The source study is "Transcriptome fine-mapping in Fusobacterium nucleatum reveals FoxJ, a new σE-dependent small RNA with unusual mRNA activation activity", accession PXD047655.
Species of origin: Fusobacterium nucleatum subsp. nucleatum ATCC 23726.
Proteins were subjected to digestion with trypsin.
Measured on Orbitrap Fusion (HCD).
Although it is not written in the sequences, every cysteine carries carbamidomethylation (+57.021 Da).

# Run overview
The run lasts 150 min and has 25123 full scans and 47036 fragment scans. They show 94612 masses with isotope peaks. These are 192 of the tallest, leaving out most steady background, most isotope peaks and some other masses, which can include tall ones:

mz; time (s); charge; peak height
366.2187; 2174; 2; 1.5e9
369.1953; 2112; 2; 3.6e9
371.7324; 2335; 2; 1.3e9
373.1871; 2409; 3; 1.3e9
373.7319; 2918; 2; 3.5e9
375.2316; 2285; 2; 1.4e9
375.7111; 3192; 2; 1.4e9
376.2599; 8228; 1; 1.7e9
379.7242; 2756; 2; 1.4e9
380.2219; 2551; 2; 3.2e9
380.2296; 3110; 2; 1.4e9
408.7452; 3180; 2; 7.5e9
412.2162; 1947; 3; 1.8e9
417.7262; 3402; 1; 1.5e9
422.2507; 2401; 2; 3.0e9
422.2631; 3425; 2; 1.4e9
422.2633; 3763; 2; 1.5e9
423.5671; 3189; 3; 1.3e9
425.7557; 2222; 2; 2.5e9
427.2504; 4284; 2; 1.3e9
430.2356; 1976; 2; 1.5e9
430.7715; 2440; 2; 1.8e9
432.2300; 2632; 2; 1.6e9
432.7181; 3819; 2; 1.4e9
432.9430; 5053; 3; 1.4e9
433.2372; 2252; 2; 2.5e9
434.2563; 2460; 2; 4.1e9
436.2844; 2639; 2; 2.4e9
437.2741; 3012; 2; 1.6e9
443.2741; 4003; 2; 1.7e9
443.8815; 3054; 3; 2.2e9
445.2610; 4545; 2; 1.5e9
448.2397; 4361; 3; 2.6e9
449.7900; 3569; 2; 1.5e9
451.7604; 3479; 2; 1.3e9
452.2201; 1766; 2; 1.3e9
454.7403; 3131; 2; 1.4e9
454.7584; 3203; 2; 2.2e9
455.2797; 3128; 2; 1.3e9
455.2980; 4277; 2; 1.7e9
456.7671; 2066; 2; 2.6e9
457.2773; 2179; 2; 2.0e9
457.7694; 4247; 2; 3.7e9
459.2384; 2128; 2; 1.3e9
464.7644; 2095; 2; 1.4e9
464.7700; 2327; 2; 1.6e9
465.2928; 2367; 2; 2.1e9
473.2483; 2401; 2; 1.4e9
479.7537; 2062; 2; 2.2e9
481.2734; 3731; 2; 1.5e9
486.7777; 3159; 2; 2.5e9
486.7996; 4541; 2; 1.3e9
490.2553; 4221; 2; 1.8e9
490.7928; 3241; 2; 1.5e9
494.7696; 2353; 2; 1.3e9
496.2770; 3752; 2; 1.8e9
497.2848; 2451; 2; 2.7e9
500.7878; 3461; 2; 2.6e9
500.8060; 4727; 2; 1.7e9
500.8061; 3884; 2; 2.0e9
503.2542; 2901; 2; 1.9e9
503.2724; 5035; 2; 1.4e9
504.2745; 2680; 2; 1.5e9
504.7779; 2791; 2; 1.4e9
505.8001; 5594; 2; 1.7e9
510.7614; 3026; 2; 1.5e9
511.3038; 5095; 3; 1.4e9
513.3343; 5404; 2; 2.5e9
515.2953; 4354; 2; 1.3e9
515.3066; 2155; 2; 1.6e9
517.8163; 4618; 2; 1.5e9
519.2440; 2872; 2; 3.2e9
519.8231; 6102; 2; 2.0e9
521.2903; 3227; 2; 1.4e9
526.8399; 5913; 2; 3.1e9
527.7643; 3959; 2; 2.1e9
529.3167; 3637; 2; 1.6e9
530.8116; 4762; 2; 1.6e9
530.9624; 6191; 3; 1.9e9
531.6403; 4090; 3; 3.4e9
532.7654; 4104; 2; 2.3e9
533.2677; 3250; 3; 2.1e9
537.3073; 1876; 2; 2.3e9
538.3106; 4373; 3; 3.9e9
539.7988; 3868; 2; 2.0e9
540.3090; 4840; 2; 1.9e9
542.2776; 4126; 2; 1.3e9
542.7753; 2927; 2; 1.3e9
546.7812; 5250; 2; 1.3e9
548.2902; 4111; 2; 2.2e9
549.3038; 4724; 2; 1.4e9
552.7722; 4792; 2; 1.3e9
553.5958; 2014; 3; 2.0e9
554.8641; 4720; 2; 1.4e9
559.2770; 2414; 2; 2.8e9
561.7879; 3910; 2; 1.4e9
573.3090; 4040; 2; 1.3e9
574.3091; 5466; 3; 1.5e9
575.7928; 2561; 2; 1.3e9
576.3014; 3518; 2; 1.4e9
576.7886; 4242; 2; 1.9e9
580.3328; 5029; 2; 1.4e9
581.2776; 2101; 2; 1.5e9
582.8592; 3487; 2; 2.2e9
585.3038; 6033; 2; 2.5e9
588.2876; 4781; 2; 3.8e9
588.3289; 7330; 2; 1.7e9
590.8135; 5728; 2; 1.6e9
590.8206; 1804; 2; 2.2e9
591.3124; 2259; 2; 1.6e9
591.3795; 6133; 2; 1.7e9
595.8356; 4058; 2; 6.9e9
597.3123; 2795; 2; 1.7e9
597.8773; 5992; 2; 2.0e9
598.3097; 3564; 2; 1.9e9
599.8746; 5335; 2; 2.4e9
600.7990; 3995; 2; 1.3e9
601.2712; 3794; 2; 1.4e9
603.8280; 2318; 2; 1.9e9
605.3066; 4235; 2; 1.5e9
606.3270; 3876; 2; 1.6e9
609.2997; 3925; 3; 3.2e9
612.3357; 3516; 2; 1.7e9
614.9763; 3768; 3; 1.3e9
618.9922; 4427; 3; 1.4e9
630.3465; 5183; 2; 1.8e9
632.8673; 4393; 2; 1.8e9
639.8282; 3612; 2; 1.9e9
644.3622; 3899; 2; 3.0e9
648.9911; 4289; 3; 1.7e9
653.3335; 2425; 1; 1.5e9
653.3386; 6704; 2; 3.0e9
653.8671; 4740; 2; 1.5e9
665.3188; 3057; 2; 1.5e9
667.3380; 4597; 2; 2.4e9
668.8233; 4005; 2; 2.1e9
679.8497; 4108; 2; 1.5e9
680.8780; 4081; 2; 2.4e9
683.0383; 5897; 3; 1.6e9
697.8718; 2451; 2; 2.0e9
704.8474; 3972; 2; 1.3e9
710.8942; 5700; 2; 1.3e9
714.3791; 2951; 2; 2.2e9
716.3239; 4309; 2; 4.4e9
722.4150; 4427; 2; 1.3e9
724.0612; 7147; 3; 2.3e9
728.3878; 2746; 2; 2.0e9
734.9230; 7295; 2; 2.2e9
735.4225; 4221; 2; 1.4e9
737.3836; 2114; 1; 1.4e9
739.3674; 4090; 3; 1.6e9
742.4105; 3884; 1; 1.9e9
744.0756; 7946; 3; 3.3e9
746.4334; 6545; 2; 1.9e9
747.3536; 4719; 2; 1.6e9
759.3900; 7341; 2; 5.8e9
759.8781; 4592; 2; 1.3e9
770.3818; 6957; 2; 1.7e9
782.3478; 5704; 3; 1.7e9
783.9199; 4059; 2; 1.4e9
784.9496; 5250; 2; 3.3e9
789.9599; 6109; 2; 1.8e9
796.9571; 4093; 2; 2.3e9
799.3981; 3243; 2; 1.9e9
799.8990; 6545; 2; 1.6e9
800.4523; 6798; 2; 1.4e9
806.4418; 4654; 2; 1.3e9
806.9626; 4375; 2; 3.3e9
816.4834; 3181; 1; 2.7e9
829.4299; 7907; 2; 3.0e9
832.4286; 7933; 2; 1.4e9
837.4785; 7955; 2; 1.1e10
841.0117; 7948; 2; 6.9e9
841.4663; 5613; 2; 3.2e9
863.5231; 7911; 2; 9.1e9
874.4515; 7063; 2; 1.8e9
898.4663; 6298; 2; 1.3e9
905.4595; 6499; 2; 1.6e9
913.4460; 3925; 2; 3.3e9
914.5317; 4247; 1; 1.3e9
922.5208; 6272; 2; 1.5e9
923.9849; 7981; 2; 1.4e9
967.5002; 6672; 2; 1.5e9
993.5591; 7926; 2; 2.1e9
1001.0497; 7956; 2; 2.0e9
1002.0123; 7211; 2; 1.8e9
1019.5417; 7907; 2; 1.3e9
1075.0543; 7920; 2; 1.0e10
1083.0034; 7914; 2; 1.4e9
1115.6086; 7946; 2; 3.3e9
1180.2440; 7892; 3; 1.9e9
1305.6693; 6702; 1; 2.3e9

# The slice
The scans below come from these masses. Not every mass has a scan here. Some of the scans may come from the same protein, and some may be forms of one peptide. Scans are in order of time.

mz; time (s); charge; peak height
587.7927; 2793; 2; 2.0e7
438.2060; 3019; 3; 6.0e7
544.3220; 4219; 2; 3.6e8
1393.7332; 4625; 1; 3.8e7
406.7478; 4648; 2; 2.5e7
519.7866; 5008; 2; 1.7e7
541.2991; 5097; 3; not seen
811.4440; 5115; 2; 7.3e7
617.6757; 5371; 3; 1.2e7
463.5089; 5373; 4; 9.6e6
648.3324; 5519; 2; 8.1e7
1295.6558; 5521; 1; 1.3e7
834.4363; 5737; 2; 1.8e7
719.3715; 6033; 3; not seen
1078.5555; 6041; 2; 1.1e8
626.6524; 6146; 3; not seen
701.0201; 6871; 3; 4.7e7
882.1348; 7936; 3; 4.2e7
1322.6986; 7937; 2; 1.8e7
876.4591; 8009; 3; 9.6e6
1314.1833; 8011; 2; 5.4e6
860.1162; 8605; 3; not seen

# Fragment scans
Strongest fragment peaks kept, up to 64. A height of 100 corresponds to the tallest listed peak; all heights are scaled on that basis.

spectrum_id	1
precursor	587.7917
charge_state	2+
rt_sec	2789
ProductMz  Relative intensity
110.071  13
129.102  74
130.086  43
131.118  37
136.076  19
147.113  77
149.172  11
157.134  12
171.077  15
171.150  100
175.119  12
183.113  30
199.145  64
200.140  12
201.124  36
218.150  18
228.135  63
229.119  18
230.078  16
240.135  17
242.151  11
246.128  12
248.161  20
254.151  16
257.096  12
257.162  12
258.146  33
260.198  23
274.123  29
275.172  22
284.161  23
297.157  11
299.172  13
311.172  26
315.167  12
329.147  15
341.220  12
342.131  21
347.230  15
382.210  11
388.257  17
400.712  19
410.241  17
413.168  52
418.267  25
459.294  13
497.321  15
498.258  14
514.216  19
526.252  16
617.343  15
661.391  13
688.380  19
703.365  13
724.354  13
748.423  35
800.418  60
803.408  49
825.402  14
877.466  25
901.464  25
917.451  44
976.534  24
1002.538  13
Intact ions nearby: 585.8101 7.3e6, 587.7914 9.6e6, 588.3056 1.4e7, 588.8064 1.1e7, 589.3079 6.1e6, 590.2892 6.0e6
Candidates:
#1 ICTPDEAIQK, probability 99%
From: 4-hydroxybutyrate coenzyme A transferase (cat, D5RAM8)
Ion assignments: 147.113: y1, 129.102: y1-18, 800.418: y7, 413.168: internal-PDEA, 130.086: y1-17, 258.146: y2-17, 274.123: b2, 901.464: y8, 275.172: y2, 342.131: internal-PDE, 400.712: y7(2+), 388.257: y3, 526.252: internal-PDEAI, 459.294: y4, 703.365: y6, 257.162: y2-18, 246.128: a2
Probably co-isolated: VVVESGSVAVTK, charge 2, m/z 587.84; its peaks: 199.145: b2, 248.161: y2, 347.230: y3, 418.267: y4, 661.391: y7, 748.423: y8, 877.466: y9, 976.534: y10

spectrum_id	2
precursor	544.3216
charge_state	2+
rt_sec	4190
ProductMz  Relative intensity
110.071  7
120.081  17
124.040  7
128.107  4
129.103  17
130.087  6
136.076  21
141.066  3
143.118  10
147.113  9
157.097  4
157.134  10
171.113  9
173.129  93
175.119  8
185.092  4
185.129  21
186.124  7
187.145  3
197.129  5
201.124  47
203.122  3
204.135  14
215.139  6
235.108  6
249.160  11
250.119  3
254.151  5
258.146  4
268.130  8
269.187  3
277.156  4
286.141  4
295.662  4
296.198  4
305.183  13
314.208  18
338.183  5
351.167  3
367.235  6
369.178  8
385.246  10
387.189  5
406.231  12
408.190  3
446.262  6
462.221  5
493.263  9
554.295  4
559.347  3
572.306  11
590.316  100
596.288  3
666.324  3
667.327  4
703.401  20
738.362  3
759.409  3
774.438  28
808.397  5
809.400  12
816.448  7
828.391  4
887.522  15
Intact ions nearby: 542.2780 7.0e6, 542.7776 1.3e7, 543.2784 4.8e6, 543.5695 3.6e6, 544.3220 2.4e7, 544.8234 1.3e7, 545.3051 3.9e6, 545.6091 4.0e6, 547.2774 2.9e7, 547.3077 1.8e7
Candidates:
#1 SIIALPSTTGK, probability 99%
From: 4-hydroxybutyrate coenzyme A transferase (cat, D5RAM8)
Ion assignments: 590.316: y6, 173.129: a2, 201.124: b2, 774.438: y8, 185.129: internal-IA, 703.401: y7, 314.208: b3, 129.103: y1-18, 887.522: y9, 204.135: y2, 305.183: y3, 406.231: y4, 572.306: y6-18, 157.134: internal-IA-28, 385.246: b4, 147.113: y1, 493.263: y5, 268.130: internal-PST-18, 186.124: y2-18, 367.235: b4-18, 130.087: y1-17, 387.189: internal-PSTT, 295.662: y6(2+), 185.092: internal-PS, 286.141: internal-PST, 296.198: b3-18, 157.097: internal-PS-28

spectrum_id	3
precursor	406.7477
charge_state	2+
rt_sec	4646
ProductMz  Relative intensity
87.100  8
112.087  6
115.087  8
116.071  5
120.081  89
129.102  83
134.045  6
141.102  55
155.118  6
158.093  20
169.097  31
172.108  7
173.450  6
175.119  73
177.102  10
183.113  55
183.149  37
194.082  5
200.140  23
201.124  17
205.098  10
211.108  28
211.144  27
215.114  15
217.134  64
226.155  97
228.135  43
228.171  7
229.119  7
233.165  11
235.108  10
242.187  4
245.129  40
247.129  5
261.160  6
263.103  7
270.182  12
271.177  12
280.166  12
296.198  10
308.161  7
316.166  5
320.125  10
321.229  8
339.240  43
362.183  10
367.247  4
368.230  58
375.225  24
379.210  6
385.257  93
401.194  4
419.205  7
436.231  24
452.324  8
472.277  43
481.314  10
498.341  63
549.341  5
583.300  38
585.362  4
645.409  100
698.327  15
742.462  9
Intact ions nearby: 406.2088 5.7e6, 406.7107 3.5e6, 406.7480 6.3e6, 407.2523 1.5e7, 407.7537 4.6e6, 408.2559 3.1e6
Candidates:
#1 LNLPKLD, probability 90%
From: Glutamyl-tRNA(Gln) amidotransferase subunit A (gatA, Q8R679)
Ion assignments: 472.277: y4, 228.135: b2, 211.108: b2-17, 375.225: y3, 200.140: a2, 229.119: y2-18, 134.045: y1, 549.341: b5-17, 247.129: y2, 585.362: y5
Probably co-isolated: APFLPIR, charge 2, m/z 407.25; its peaks: 169.097: b2, 175.119: y1, 316.166: b3, 385.257: y3, 498.341: y4, 645.409: y5, 742.462: y6

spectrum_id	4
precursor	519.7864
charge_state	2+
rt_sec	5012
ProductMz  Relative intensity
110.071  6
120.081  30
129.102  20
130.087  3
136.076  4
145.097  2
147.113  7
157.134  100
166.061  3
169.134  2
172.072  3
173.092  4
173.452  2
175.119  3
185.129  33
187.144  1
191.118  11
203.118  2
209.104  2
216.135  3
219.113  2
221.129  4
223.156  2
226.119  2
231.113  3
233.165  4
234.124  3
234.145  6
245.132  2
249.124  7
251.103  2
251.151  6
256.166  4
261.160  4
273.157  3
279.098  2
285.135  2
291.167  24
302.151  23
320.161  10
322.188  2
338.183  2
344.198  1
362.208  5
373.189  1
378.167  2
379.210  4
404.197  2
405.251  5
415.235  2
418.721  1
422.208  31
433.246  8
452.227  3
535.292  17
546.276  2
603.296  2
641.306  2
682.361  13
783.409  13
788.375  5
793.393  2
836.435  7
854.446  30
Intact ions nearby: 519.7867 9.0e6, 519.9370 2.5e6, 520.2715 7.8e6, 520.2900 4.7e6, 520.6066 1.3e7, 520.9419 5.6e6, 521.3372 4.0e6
Candidates:
#1 AIATFLMGSK, probability 99%
From: 4-hydroxybutyrate coenzyme A transferase (cat, D5RAM8)
Ion assignments: 157.134: a2, 185.129: b2, 422.208: y4, 854.446: y8, 120.081: immonium F, 291.167: y3, 302.151: internal-ATF-18, 129.102: y1-18, 535.292: y5, 682.361: y6, 783.409: y7, 320.161: internal-ATF, 433.246: internal-IATF, 836.435: y8-18, 249.124: internal-TF, 147.113: y1, 234.145: y2, 362.208: internal-TFL, 261.160: internal-FL, 233.165: internal-FL-28, 221.129: internal-TF-28, 173.092: internal-AT, 256.166: b3, 273.157: y3-18, 231.113: internal-TF-18, 216.135: y2-18, 130.087: y1-17, 145.097: internal-AT-28, 404.197: y4-18, 245.132: internal-LM, 344.198: internal-TFL-18, 418.721: y8-18(2+)

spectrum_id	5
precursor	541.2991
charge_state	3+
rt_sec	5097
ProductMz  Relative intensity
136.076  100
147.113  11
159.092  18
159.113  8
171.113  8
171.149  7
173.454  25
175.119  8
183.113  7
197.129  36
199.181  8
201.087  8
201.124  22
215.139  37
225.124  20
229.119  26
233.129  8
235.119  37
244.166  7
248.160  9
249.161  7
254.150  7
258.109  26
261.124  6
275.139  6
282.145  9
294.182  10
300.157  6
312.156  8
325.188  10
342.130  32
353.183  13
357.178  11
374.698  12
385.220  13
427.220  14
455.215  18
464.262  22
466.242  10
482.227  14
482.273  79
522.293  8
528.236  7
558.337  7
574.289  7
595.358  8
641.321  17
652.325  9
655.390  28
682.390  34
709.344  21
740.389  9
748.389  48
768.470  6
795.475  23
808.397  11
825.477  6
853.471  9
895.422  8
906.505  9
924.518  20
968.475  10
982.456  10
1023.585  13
Candidates:
#1 ELGAEVVEISLPHTK, probability 99%
From: Glutamyl-tRNA(Gln) amidotransferase subunit A (gatA, Q8R679)
Ion assignments: 482.273: y4, 215.139: a2, 682.390: y6, 258.109: internal-GAE, 795.475: y7, 464.262: y4-18, 924.518: y8, 225.124: b2-18, 482.227: b5-18, 353.183: b4-18, 1023.585: y9, 385.220: y3, 357.178: internal-GAEV, 147.113: y1, 906.505: y8-18, 282.145: b3-18, 248.160: y2, 595.358: y5, 233.129: y4-17(2+), 300.157: b3
Probably co-isolated: RCPNLVLLPAAQIR, charge 3, m/z 540.98; its peaks: 175.119: y1, 528.236: b4, 558.337: y5, 641.321: b5, 655.390: y6, 740.389: b6, 768.470: y7, 853.471: b7

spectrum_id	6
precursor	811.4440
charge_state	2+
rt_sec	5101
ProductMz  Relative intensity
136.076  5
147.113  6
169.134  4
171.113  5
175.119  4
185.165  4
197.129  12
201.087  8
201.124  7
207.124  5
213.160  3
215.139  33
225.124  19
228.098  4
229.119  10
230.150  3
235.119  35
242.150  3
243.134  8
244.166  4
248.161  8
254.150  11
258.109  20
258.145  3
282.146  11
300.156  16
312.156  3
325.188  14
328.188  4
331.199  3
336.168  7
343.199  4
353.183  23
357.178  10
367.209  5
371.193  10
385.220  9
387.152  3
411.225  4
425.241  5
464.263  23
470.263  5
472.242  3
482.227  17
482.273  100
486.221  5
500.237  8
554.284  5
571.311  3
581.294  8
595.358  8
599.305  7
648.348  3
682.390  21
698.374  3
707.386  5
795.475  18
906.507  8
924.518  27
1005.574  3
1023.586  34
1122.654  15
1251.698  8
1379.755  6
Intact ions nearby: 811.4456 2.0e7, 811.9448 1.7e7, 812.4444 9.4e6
Same neutral mass as scan 5, in a different charge state and at about the same time. Recurring here: scan 5's y2, y3, y4, y5, y6, y7, y8 and y9.
Candidates:
#1 ELGAEVVEISLPHTK, probability 99%
From: Glutamyl-tRNA(Gln) amidotransferase subunit A (gatA, Q8R679)
Ion assignments: 482.273: y4, 235.119: internal-PH, 1023.586: y9, 215.139: a2, 924.518: y8, 464.263: y4-18, 353.183: b4-18, 682.390: y6, 258.109: internal-GAE, 225.124: b2-18, 795.475: y7, 482.227: b5-18, 300.156: b3, 1122.654: y10, 282.146: b3-18, 229.119: internal-EV, 357.178: internal-GAEV, 371.193: b4, 385.220: y3, 595.358: y5, 243.134: b2, 500.237: b5, 1251.698: y11, 201.087: internal-AE, 581.294: b6-18, 906.507: y8-18, 248.161: y2, 336.168: internal-PHT, 201.124: internal-IS, 599.305: b6, 147.113: y1, 1379.755: y13, 367.209: y3-18, 171.113: internal-LG, 207.124: internal-PH-28, 343.199: a4, 328.188: internal-EVV, 571.311: a6, 1005.574: y9-18, 698.374: b7, 230.150: y2-18, 242.150: internal-LGA, 472.242: a5

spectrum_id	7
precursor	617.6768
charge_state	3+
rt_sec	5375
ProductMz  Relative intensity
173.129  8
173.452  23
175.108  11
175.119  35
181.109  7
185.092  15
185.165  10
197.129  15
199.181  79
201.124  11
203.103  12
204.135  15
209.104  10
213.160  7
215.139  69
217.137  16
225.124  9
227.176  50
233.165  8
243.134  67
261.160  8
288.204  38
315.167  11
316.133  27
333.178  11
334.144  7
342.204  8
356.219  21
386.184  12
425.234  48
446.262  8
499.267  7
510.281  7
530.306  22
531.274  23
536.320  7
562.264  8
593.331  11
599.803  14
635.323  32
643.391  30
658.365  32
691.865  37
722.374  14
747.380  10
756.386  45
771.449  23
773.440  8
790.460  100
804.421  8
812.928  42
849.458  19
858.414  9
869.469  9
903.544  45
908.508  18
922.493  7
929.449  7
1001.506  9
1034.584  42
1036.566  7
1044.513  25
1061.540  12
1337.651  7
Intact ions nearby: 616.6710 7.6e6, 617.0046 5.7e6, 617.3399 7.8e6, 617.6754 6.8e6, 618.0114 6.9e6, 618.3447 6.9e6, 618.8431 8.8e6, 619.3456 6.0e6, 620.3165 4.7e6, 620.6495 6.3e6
Candidates:
#1 LLIEIAHPDFREELR, probability 99%
From: 4-hydroxybutyrate coenzyme A transferase (cat, D5RAM8)
Ion assignments: 199.181: a2, 227.176: b2, 425.234: y6(2+), 756.386: y12(2+), 812.928: y13(2+), 288.204: y2, 691.865: y11(2+), 175.119: y1, 635.323: y10(2+), 1044.513: y8-17, 531.274: y8(2+), 356.219: internal-LIE, 849.458: y6, 599.803: y9(2+), 1061.540: y8, 747.380: y12-18(2+), 869.469: y14(2+), 804.421: y13-17(2+), 562.264: internal-FREE
Probably co-isolated: ELVLEVEQHLGNNVVR, charge 3, m/z 616.67; its peaks: 243.134: b2, 342.204: b3, 658.365: y6, 771.449: y7, 908.508: y8, 1036.566: y9

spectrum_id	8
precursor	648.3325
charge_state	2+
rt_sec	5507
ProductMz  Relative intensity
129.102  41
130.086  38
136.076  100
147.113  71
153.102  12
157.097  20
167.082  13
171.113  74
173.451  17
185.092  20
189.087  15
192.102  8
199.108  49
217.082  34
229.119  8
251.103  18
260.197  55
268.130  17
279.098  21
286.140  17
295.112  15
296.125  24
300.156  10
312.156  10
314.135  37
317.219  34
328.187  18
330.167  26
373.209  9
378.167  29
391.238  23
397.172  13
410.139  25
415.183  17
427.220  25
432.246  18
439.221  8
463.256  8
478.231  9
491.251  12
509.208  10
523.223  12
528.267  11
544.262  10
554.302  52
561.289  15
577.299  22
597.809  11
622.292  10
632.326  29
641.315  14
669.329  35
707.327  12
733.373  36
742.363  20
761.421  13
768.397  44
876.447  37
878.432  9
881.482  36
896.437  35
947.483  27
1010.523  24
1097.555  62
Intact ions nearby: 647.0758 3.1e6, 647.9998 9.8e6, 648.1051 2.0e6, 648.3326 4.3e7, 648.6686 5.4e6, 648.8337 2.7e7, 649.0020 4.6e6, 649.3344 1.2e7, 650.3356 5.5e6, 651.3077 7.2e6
Candidates:
#1 TPSELVDYMIK, probability 99%
From: Formate/nitrite transporter (fnt, D5RCF6)
Ion assignments: 136.076: immonium Y, 171.113: a2, 147.113: y1, 1097.555: y9, 260.197: y2, 554.302: y4, 199.108: b2, 768.397: y6, 129.102: y1-18, 130.086: y1-17, 314.135: internal-PSE, 881.482: y7, 669.329: y5, 217.082: internal-SE, 378.167: internal-VDY, 330.167: internal-SEL, 427.220: internal-PSEL, 410.139: internal-DYM, 296.125: internal-PSE-18, 1010.523: y8, 391.238: y3, 279.098: internal-DY, 157.097: internal-PS-28, 185.092: internal-PS, 742.363: b7, 328.187: internal-LVD, 251.103: internal-DY-28, 268.130: b3-18, 286.140: b3, 415.183: b4, 295.112: internal-YM, 189.087: internal-SE-28, 641.315: internal-PSELVD, 167.082: internal-PS-18, 397.172: b4-18, 491.251: internal-LVDY, 523.223: internal-DYMI, 597.809: y10(2+), 528.267: b5, 312.156: internal-SEL-18, 509.208: internal-VDYM
Probably co-isolated: KGEYVALDAVYTAEDGLK, charge 3, m/z 648.00; its peaks: 317.219: y3, 432.246: y4, 478.231: b4, 561.289: y5, 577.299: b5, 632.326: y6, 733.373: y7, 761.421: b7, 876.447: b8, 896.437: y8, 947.483: b9

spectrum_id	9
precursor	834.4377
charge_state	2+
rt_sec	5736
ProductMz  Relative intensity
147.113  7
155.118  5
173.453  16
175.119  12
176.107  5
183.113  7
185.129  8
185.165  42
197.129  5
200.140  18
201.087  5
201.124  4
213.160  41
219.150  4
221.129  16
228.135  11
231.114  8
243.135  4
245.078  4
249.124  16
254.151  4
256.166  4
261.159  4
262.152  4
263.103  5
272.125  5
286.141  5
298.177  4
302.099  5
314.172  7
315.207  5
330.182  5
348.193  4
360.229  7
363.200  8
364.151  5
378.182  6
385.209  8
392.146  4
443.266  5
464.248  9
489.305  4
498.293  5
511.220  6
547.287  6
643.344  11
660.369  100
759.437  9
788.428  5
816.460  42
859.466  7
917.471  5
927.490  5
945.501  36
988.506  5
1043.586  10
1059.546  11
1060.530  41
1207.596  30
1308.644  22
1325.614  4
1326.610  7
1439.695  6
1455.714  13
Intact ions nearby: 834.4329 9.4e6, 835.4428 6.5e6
Candidates:
#1 IVFTFDEGVPVTTSR, probability 99%
From: 4-hydroxybutyrate coenzyme A transferase (cat, D5RAM8)
Ion assignments: 660.369: y6, 185.165: a2, 816.460: y8, 1060.530: y10, 213.160: b2, 945.501: y9, 1207.596: y11, 1308.644: y12, 249.124: internal-FT, 221.129: internal-FT-28, 1455.714: y13, 175.119: y1, 643.344: y6-17, 759.437: y7, 464.248: y4, 363.200: y3, 231.114: internal-FT-18, 360.229: b3, 183.113: internal-VT-18, 511.220: internal-FTFD, 330.182: internal-VFT-18, 197.129: internal-VP, 302.099: internal-DEG, 364.151: internal-TFD, 927.490: y9-18, 443.266: b4-18, 286.141: internal-EGV, 263.103: internal-FD, 262.152: y2, 298.177: internal-PVT, 392.146: internal-FDE, 245.078: internal-DE, 348.193: internal-VFT, 201.124: internal-VT, 254.151: internal-GVP

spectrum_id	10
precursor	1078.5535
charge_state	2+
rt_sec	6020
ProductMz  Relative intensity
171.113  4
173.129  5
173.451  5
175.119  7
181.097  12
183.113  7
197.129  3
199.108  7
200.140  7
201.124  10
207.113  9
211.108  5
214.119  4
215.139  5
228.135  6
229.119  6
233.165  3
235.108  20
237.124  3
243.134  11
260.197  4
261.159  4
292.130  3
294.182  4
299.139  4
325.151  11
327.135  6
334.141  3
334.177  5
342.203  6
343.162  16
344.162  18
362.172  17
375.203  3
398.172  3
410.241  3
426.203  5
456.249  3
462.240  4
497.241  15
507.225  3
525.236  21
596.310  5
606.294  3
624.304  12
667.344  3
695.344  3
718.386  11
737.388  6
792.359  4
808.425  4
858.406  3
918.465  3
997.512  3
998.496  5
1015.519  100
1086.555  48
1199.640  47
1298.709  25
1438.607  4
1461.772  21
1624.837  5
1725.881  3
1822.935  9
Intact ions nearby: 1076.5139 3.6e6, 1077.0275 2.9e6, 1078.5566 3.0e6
Candidates:
#1 YAVPTYYVLAPAEASSNLAR, probability 99%
From: Glutamyl-tRNA(Gln) amidotransferase subunit A (gatA, Q8R679)
Ion assignments: 1015.519: y10, 1086.555: y11, 1199.640: y12, 1298.709: y13, 1461.772: y14, 525.236: internal-PTYY, 235.108: b2, 344.162: internal-PTY-18, 362.172: internal-PTY, 624.304: internal-PTYYV, 181.097: internal-PT-18, 718.386: y7, 1822.935: y17, 207.113: a2, 175.119: y1, 199.108: internal-PT, 200.140: internal-NL-28, 327.135: internal-YY, 737.388: internal-PTYYVL, 228.135: internal-NL, 426.203: internal-YYV, 998.496: y10-17, 334.177: b3, 1624.837: y15, 299.139: internal-YY-28, 171.113: internal-AV, 695.344: b6, 858.406: b7, 197.129: internal-VP, 667.344: a6, 918.465: y9, 1725.881: y16, 997.512: y10-18

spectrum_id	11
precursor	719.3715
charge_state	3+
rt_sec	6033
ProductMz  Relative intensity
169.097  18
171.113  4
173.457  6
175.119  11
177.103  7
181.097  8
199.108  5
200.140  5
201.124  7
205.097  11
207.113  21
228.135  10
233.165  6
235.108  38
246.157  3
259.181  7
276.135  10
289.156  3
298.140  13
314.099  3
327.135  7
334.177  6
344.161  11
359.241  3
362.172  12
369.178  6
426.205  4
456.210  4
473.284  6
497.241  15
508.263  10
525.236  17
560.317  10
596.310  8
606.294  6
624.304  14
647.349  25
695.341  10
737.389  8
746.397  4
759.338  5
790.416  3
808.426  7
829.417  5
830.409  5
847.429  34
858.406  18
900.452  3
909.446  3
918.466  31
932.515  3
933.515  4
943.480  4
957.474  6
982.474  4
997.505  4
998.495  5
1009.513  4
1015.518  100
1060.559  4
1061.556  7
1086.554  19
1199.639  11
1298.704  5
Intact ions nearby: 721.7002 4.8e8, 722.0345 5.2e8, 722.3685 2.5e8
Same neutral mass as scan 10, at another charge and at about the same time. Shared peaks include that scan's b6, b7, y1, y9, y10, y11, y12 and y13.
Candidates:
#1 YAVPTYYVLAPAEASSNLAR, probability 99%
From: Glutamyl-tRNA(Gln) amidotransferase subunit A (gatA, Q8R679)
Ion assignments: 1015.518: y10, 235.108: b2, 847.429: y8, 918.466: y9, 647.349: y6, 207.113: a2, 1086.554: y11, 169.097: internal-AP, 858.406: b7, 525.236: internal-PTYY, 624.304: internal-PTYYV, 298.140: internal-PAE, 362.172: internal-PTY, 1199.639: y12, 344.161: internal-PTY-18, 175.119: y1, 695.341: b6, 560.317: y5, 508.263: y10(2+), 228.135: internal-NL, 737.389: internal-PTYYVL, 181.097: internal-PT-18, 327.135: internal-YY, 957.474: b8, 369.178: internal-APAE, 334.177: b3, 473.284: y4, 199.108: internal-PT, 1298.704: y13, 829.417: y8-18, 830.409: y8-17, 200.140: internal-NL-28, 998.495: y10-17, 171.113: internal-AV, 456.210: internal-PAEAS, 426.205: internal-YYV, 997.505: y10-18, 900.452: y9-18, 359.241: y3, 246.157: y2

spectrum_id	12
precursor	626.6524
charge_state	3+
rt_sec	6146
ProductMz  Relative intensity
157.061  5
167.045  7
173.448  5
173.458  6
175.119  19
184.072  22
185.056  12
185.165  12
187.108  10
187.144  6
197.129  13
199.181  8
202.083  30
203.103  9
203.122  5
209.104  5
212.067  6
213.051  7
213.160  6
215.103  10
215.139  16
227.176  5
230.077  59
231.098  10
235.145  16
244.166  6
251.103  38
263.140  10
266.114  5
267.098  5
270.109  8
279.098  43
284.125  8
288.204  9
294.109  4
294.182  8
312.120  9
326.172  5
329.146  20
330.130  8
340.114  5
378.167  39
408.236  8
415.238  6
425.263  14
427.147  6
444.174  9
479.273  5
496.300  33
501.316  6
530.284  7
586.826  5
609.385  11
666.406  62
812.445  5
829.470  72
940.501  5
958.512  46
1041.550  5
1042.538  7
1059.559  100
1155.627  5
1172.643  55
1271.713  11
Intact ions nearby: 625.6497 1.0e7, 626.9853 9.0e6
Candidates:
#1 NDVDYVITEYGIAHLR, probability 99%
From: 4-hydroxybutyrate coenzyme A transferase (cat, D5RAM8)
Ion assignments: 1059.559: y9, 829.470: y7, 666.406: y6, 230.077: b2, 1172.643: y10, 958.512: y8, 279.098: internal-DY, 378.167: internal-VDY, 251.103: internal-DY-28, 496.300: y4, 202.083: a2, 329.146: b3, 175.119: y1, 235.145: internal-YV-28, 215.139: internal-IT, 425.263: y3, 197.129: internal-IT-18, 185.165: internal-VI-28, 1271.713: y11, 609.385: y5, 215.103: internal-DV, 263.140: internal-YV, 231.098: internal-TE, 187.108: internal-DV-28, 288.204: y2, 312.120: b3-17, 444.174: b4, 203.103: internal-TE-28, 408.236: y3-17, 330.130: internal-DVD, 1042.538: y9-17, 213.051: b2-17, 530.284: y9(2+), 213.160: internal-VI, 415.238: y7(2+), 427.147: b4-17, 187.144: internal-IT-28, 212.067: b2-18, 479.273: y4-17, 812.445: y7-17, 209.104: internal-AH, 586.826: y10(2+), 1155.627: y10-17, 1041.550: y9-18, 940.501: y8-18

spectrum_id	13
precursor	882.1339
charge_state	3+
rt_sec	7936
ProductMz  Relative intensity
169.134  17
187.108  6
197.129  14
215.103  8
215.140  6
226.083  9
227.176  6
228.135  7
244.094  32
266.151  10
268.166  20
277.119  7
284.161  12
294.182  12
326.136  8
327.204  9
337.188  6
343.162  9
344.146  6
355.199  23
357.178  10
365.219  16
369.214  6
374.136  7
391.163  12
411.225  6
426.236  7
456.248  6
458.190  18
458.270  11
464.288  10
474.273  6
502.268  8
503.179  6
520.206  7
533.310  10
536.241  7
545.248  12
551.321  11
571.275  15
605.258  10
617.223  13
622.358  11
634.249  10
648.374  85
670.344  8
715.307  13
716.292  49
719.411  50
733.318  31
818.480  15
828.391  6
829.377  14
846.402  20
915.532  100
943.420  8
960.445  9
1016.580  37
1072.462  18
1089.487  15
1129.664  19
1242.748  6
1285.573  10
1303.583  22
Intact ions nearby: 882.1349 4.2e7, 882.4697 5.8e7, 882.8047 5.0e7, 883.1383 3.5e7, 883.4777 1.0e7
Candidates:
#1 QDFENVLNEVDVILTPVAPSVAFK, probability 99%
From: Glutamyl-tRNA(Gln) amidotransferase subunit A (gatA, Q8R679)
Ion assignments: 915.532: y9, 648.374: y6, 719.411: y7, 716.292: b6-17, 1016.580: y10, 244.094: b2, 733.318: b6, 355.199: internal-VAPS, 1303.583: b11, 268.166: internal-PVA, 846.402: b7, 1129.664: y11, 458.190: internal-NEVD, 1072.462: b9-17, 169.134: internal-PV-28, 365.219: y3, 1089.487: b9, 818.480: y8, 829.377: b7-17, 197.129: internal-PV, 617.223: b5-17, 715.307: b6-18, 391.163: b3, 284.161: internal-PSV, 294.182: y2, 458.270: y9(2+), 551.321: y5, 533.310: y5-18, 634.249: b5, 266.151: internal-PSV-18, 1285.573: b11-18, 464.288: y4, 357.178: internal-LNE, 226.083: b2-18, 960.445: b8, 343.162: internal-ENV, 327.204: internal-NVL, 502.268: internal-PSVAF, 215.103: internal-VD, 326.136: internal-EVD-18, 943.420: b8-17, 374.136: b3-17, 520.206: b4, 277.119: internal-FE, 228.135: internal-LN, 344.146: internal-EVD, 369.214: internal-TPVA, 227.176: internal-IL, 828.391: b7-18, 187.108: internal-SV, 215.140: internal-LT, 456.248: internal-ENVL, 503.179: b4-17, 1242.748: y12

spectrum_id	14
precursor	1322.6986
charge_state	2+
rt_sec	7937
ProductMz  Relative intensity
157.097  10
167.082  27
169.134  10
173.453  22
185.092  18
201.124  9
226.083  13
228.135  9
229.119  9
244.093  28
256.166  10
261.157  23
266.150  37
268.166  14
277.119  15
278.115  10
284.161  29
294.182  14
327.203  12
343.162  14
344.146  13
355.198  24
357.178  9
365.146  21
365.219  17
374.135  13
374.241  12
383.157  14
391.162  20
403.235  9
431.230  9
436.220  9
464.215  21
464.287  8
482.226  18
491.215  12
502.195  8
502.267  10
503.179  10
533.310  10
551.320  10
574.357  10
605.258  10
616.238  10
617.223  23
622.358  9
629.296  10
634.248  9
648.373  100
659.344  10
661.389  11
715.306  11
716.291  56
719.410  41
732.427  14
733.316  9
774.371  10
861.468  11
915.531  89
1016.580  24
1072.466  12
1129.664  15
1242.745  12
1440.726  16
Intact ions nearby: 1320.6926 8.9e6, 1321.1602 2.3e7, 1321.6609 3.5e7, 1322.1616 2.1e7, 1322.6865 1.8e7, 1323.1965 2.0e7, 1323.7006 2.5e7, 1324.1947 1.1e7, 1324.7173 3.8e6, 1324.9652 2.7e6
The same neutral mass as scan 13, in a different charge state and at about the same time. The peaks in common include scan 13's y4, y5, y6, y7, y9, y10, y11 and y12.
Candidates:
#1 QDFENVLNEVDVILTPVAPSVAFK, probability 99%
From: Glutamyl-tRNA(Gln) amidotransferase subunit A (gatA, Q8R679)
Ion assignments: 648.373: y6, 915.531: y9, 716.291: b6-17, 719.410: y7, 266.150: internal-PSV-18, 284.161: internal-PSV, 244.093: b2, 167.082: internal-PS-18, 1016.580: y10, 355.198: internal-VAPS, 617.223: b5-17, 391.162: b3, 185.092: internal-PS, 365.219: y3, 277.119: internal-FE, 1129.664: y11, 268.166: internal-PVA, 343.162: internal-ENV, 294.182: y2, 226.083: b2-18, 344.146: internal-EVD, 374.135: b3-17, 1242.745: y12, 327.203: internal-NVL, 1072.466: b9-17, 715.306: b6-18, 502.267: internal-PSVAF, 533.310: y5-18, 551.320: y5, 503.179: b4-17, 157.097: internal-PS-28, 616.238: b5-18, 201.124: internal-EV-28, 228.135: internal-LN, 634.248: b5, 357.178: internal-LNE, 733.316: b6, 229.119: internal-EV, 464.287: y4, 502.195: b4-18
Probably co-isolated: ESPSVFLDDLVGMNYIEASSLLNK, charge 2, m/z 1321.16; its peaks: 261.157: y2, 374.241: y3, 574.357: y5, 661.389: y6, 732.427: y7, 861.468: y8

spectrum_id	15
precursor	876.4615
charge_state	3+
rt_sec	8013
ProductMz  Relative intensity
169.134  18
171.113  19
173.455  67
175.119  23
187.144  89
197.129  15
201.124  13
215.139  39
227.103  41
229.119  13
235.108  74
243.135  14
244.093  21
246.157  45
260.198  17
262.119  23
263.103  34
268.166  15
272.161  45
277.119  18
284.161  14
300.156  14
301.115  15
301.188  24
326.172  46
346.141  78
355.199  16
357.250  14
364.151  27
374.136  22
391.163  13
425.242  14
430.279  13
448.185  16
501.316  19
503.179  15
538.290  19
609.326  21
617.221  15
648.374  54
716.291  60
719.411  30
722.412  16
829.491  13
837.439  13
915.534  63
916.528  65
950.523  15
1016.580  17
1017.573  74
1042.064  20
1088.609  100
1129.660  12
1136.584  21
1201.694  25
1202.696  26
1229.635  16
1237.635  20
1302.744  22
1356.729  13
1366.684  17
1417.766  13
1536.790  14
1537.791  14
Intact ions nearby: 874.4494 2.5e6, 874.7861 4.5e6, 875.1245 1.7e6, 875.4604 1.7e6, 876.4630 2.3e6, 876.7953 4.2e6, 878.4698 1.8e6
Compared with scan 13, the neutral mass is about 17.02 Da lighter. The peaks in common include that scan's y6, y7, y9, y10 and y11. Shifted by that mass: scan 13's b3 to 374.136, b4 to 503.179, b5 to 617.221, b6 to 716.291.
Candidates:
#1 [Gln->pyro-Glu]-QDFENVLNEVDVILTPVAPSVAFK, probability 90%
From: Glutamyl-tRNA(Gln) amidotransferase subunit A (gatA, Q8R679)
Ion assignments: 346.141: a3, 915.534: y9, 716.291: b6, 648.374: y6, 719.411: y7, 374.136: b3, 1016.580: y10, 355.199: internal-VAPS, 617.221: b5, 503.179: b4, 268.166: internal-PVA, 284.161: internal-PSV, 391.163: internal-FEN, 1129.660: y11
Probably co-isolated: FGGADTLATSNTIAAAIR, charge 2, m/z 875.47; its peaks: 175.119: y1, 262.119: b3, 430.279: y4, 448.185: b5, 501.316: y5, 829.491: y8, 916.528: y9, 1017.573: y10, 1088.609: y11, 1201.694: y12, 1302.744: y13, 1417.766: y14

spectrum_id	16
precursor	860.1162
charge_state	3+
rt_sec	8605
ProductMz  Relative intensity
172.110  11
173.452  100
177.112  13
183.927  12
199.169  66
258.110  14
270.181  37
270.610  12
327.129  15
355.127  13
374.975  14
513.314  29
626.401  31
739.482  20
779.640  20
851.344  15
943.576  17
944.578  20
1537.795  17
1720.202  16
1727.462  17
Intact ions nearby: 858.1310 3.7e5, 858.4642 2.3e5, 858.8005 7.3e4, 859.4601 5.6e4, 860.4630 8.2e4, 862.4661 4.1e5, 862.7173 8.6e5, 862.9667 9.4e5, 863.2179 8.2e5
Candidates: none found

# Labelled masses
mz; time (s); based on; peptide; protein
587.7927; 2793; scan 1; ICTPDEAIQK; cat
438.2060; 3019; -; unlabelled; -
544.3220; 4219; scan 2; SIIALPSTTGK; cat
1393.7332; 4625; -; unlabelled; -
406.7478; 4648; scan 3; LNLPKLD; gatA
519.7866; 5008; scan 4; AIATFLMGSK; cat
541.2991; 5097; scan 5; ELGAEVVEISLPHTK; gatA
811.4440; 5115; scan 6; ELGAEVVEISLPHTK; gatA
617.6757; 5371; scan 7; LLIEIAHPDFREELR; cat
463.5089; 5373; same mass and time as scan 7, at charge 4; LLIEIAHPDFREELR; cat
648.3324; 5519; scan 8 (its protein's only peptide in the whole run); TPSELVDYMIK; fnt (rests on one peptide)
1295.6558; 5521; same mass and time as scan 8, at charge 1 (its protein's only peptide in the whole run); TPSELVDYMIK; fnt (rests on one peptide)
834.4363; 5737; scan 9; IVFTFDEGVPVTTSR; cat
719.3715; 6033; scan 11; YAVPTYYVLAPAEASSNLAR; gatA
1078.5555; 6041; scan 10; YAVPTYYVLAPAEASSNLAR; gatA
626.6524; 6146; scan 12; NDVDYVITEYGIAHLR; cat
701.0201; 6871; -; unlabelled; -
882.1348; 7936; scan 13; QDFENVLNEVDVILTPVAPSVAFK; gatA
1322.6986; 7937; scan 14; QDFENVLNEVDVILTPVAPSVAFK; gatA
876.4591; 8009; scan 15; [Gln->pyro-Glu]-QDFENVLNEVDVILTPVAPSVAFK; gatA
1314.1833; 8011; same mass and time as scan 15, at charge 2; [Gln->pyro-Glu]-QDFENVLNEVDVILTPVAPSVAFK; gatA
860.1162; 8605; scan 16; unlabelled; -

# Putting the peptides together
- Scans 1, 2, 4, 7, 9 and 12: 6 peptides of 4-hydroxybutyrate coenzyme A transferase (cat, D5RAM8). These scans cover residues 12-21, 267-276, 354-364, 370-400 and 410-424 of its 434 residues.
- Scans 3, 5, 6, 10, 11, 13, 14 and 15: 4 peptides of Glutamyl-tRNA(Gln) amidotransferase subunit A (gatA, Q8R679). These scans cover residues 292-326, 390-413 and 481-487 of its 487 residues.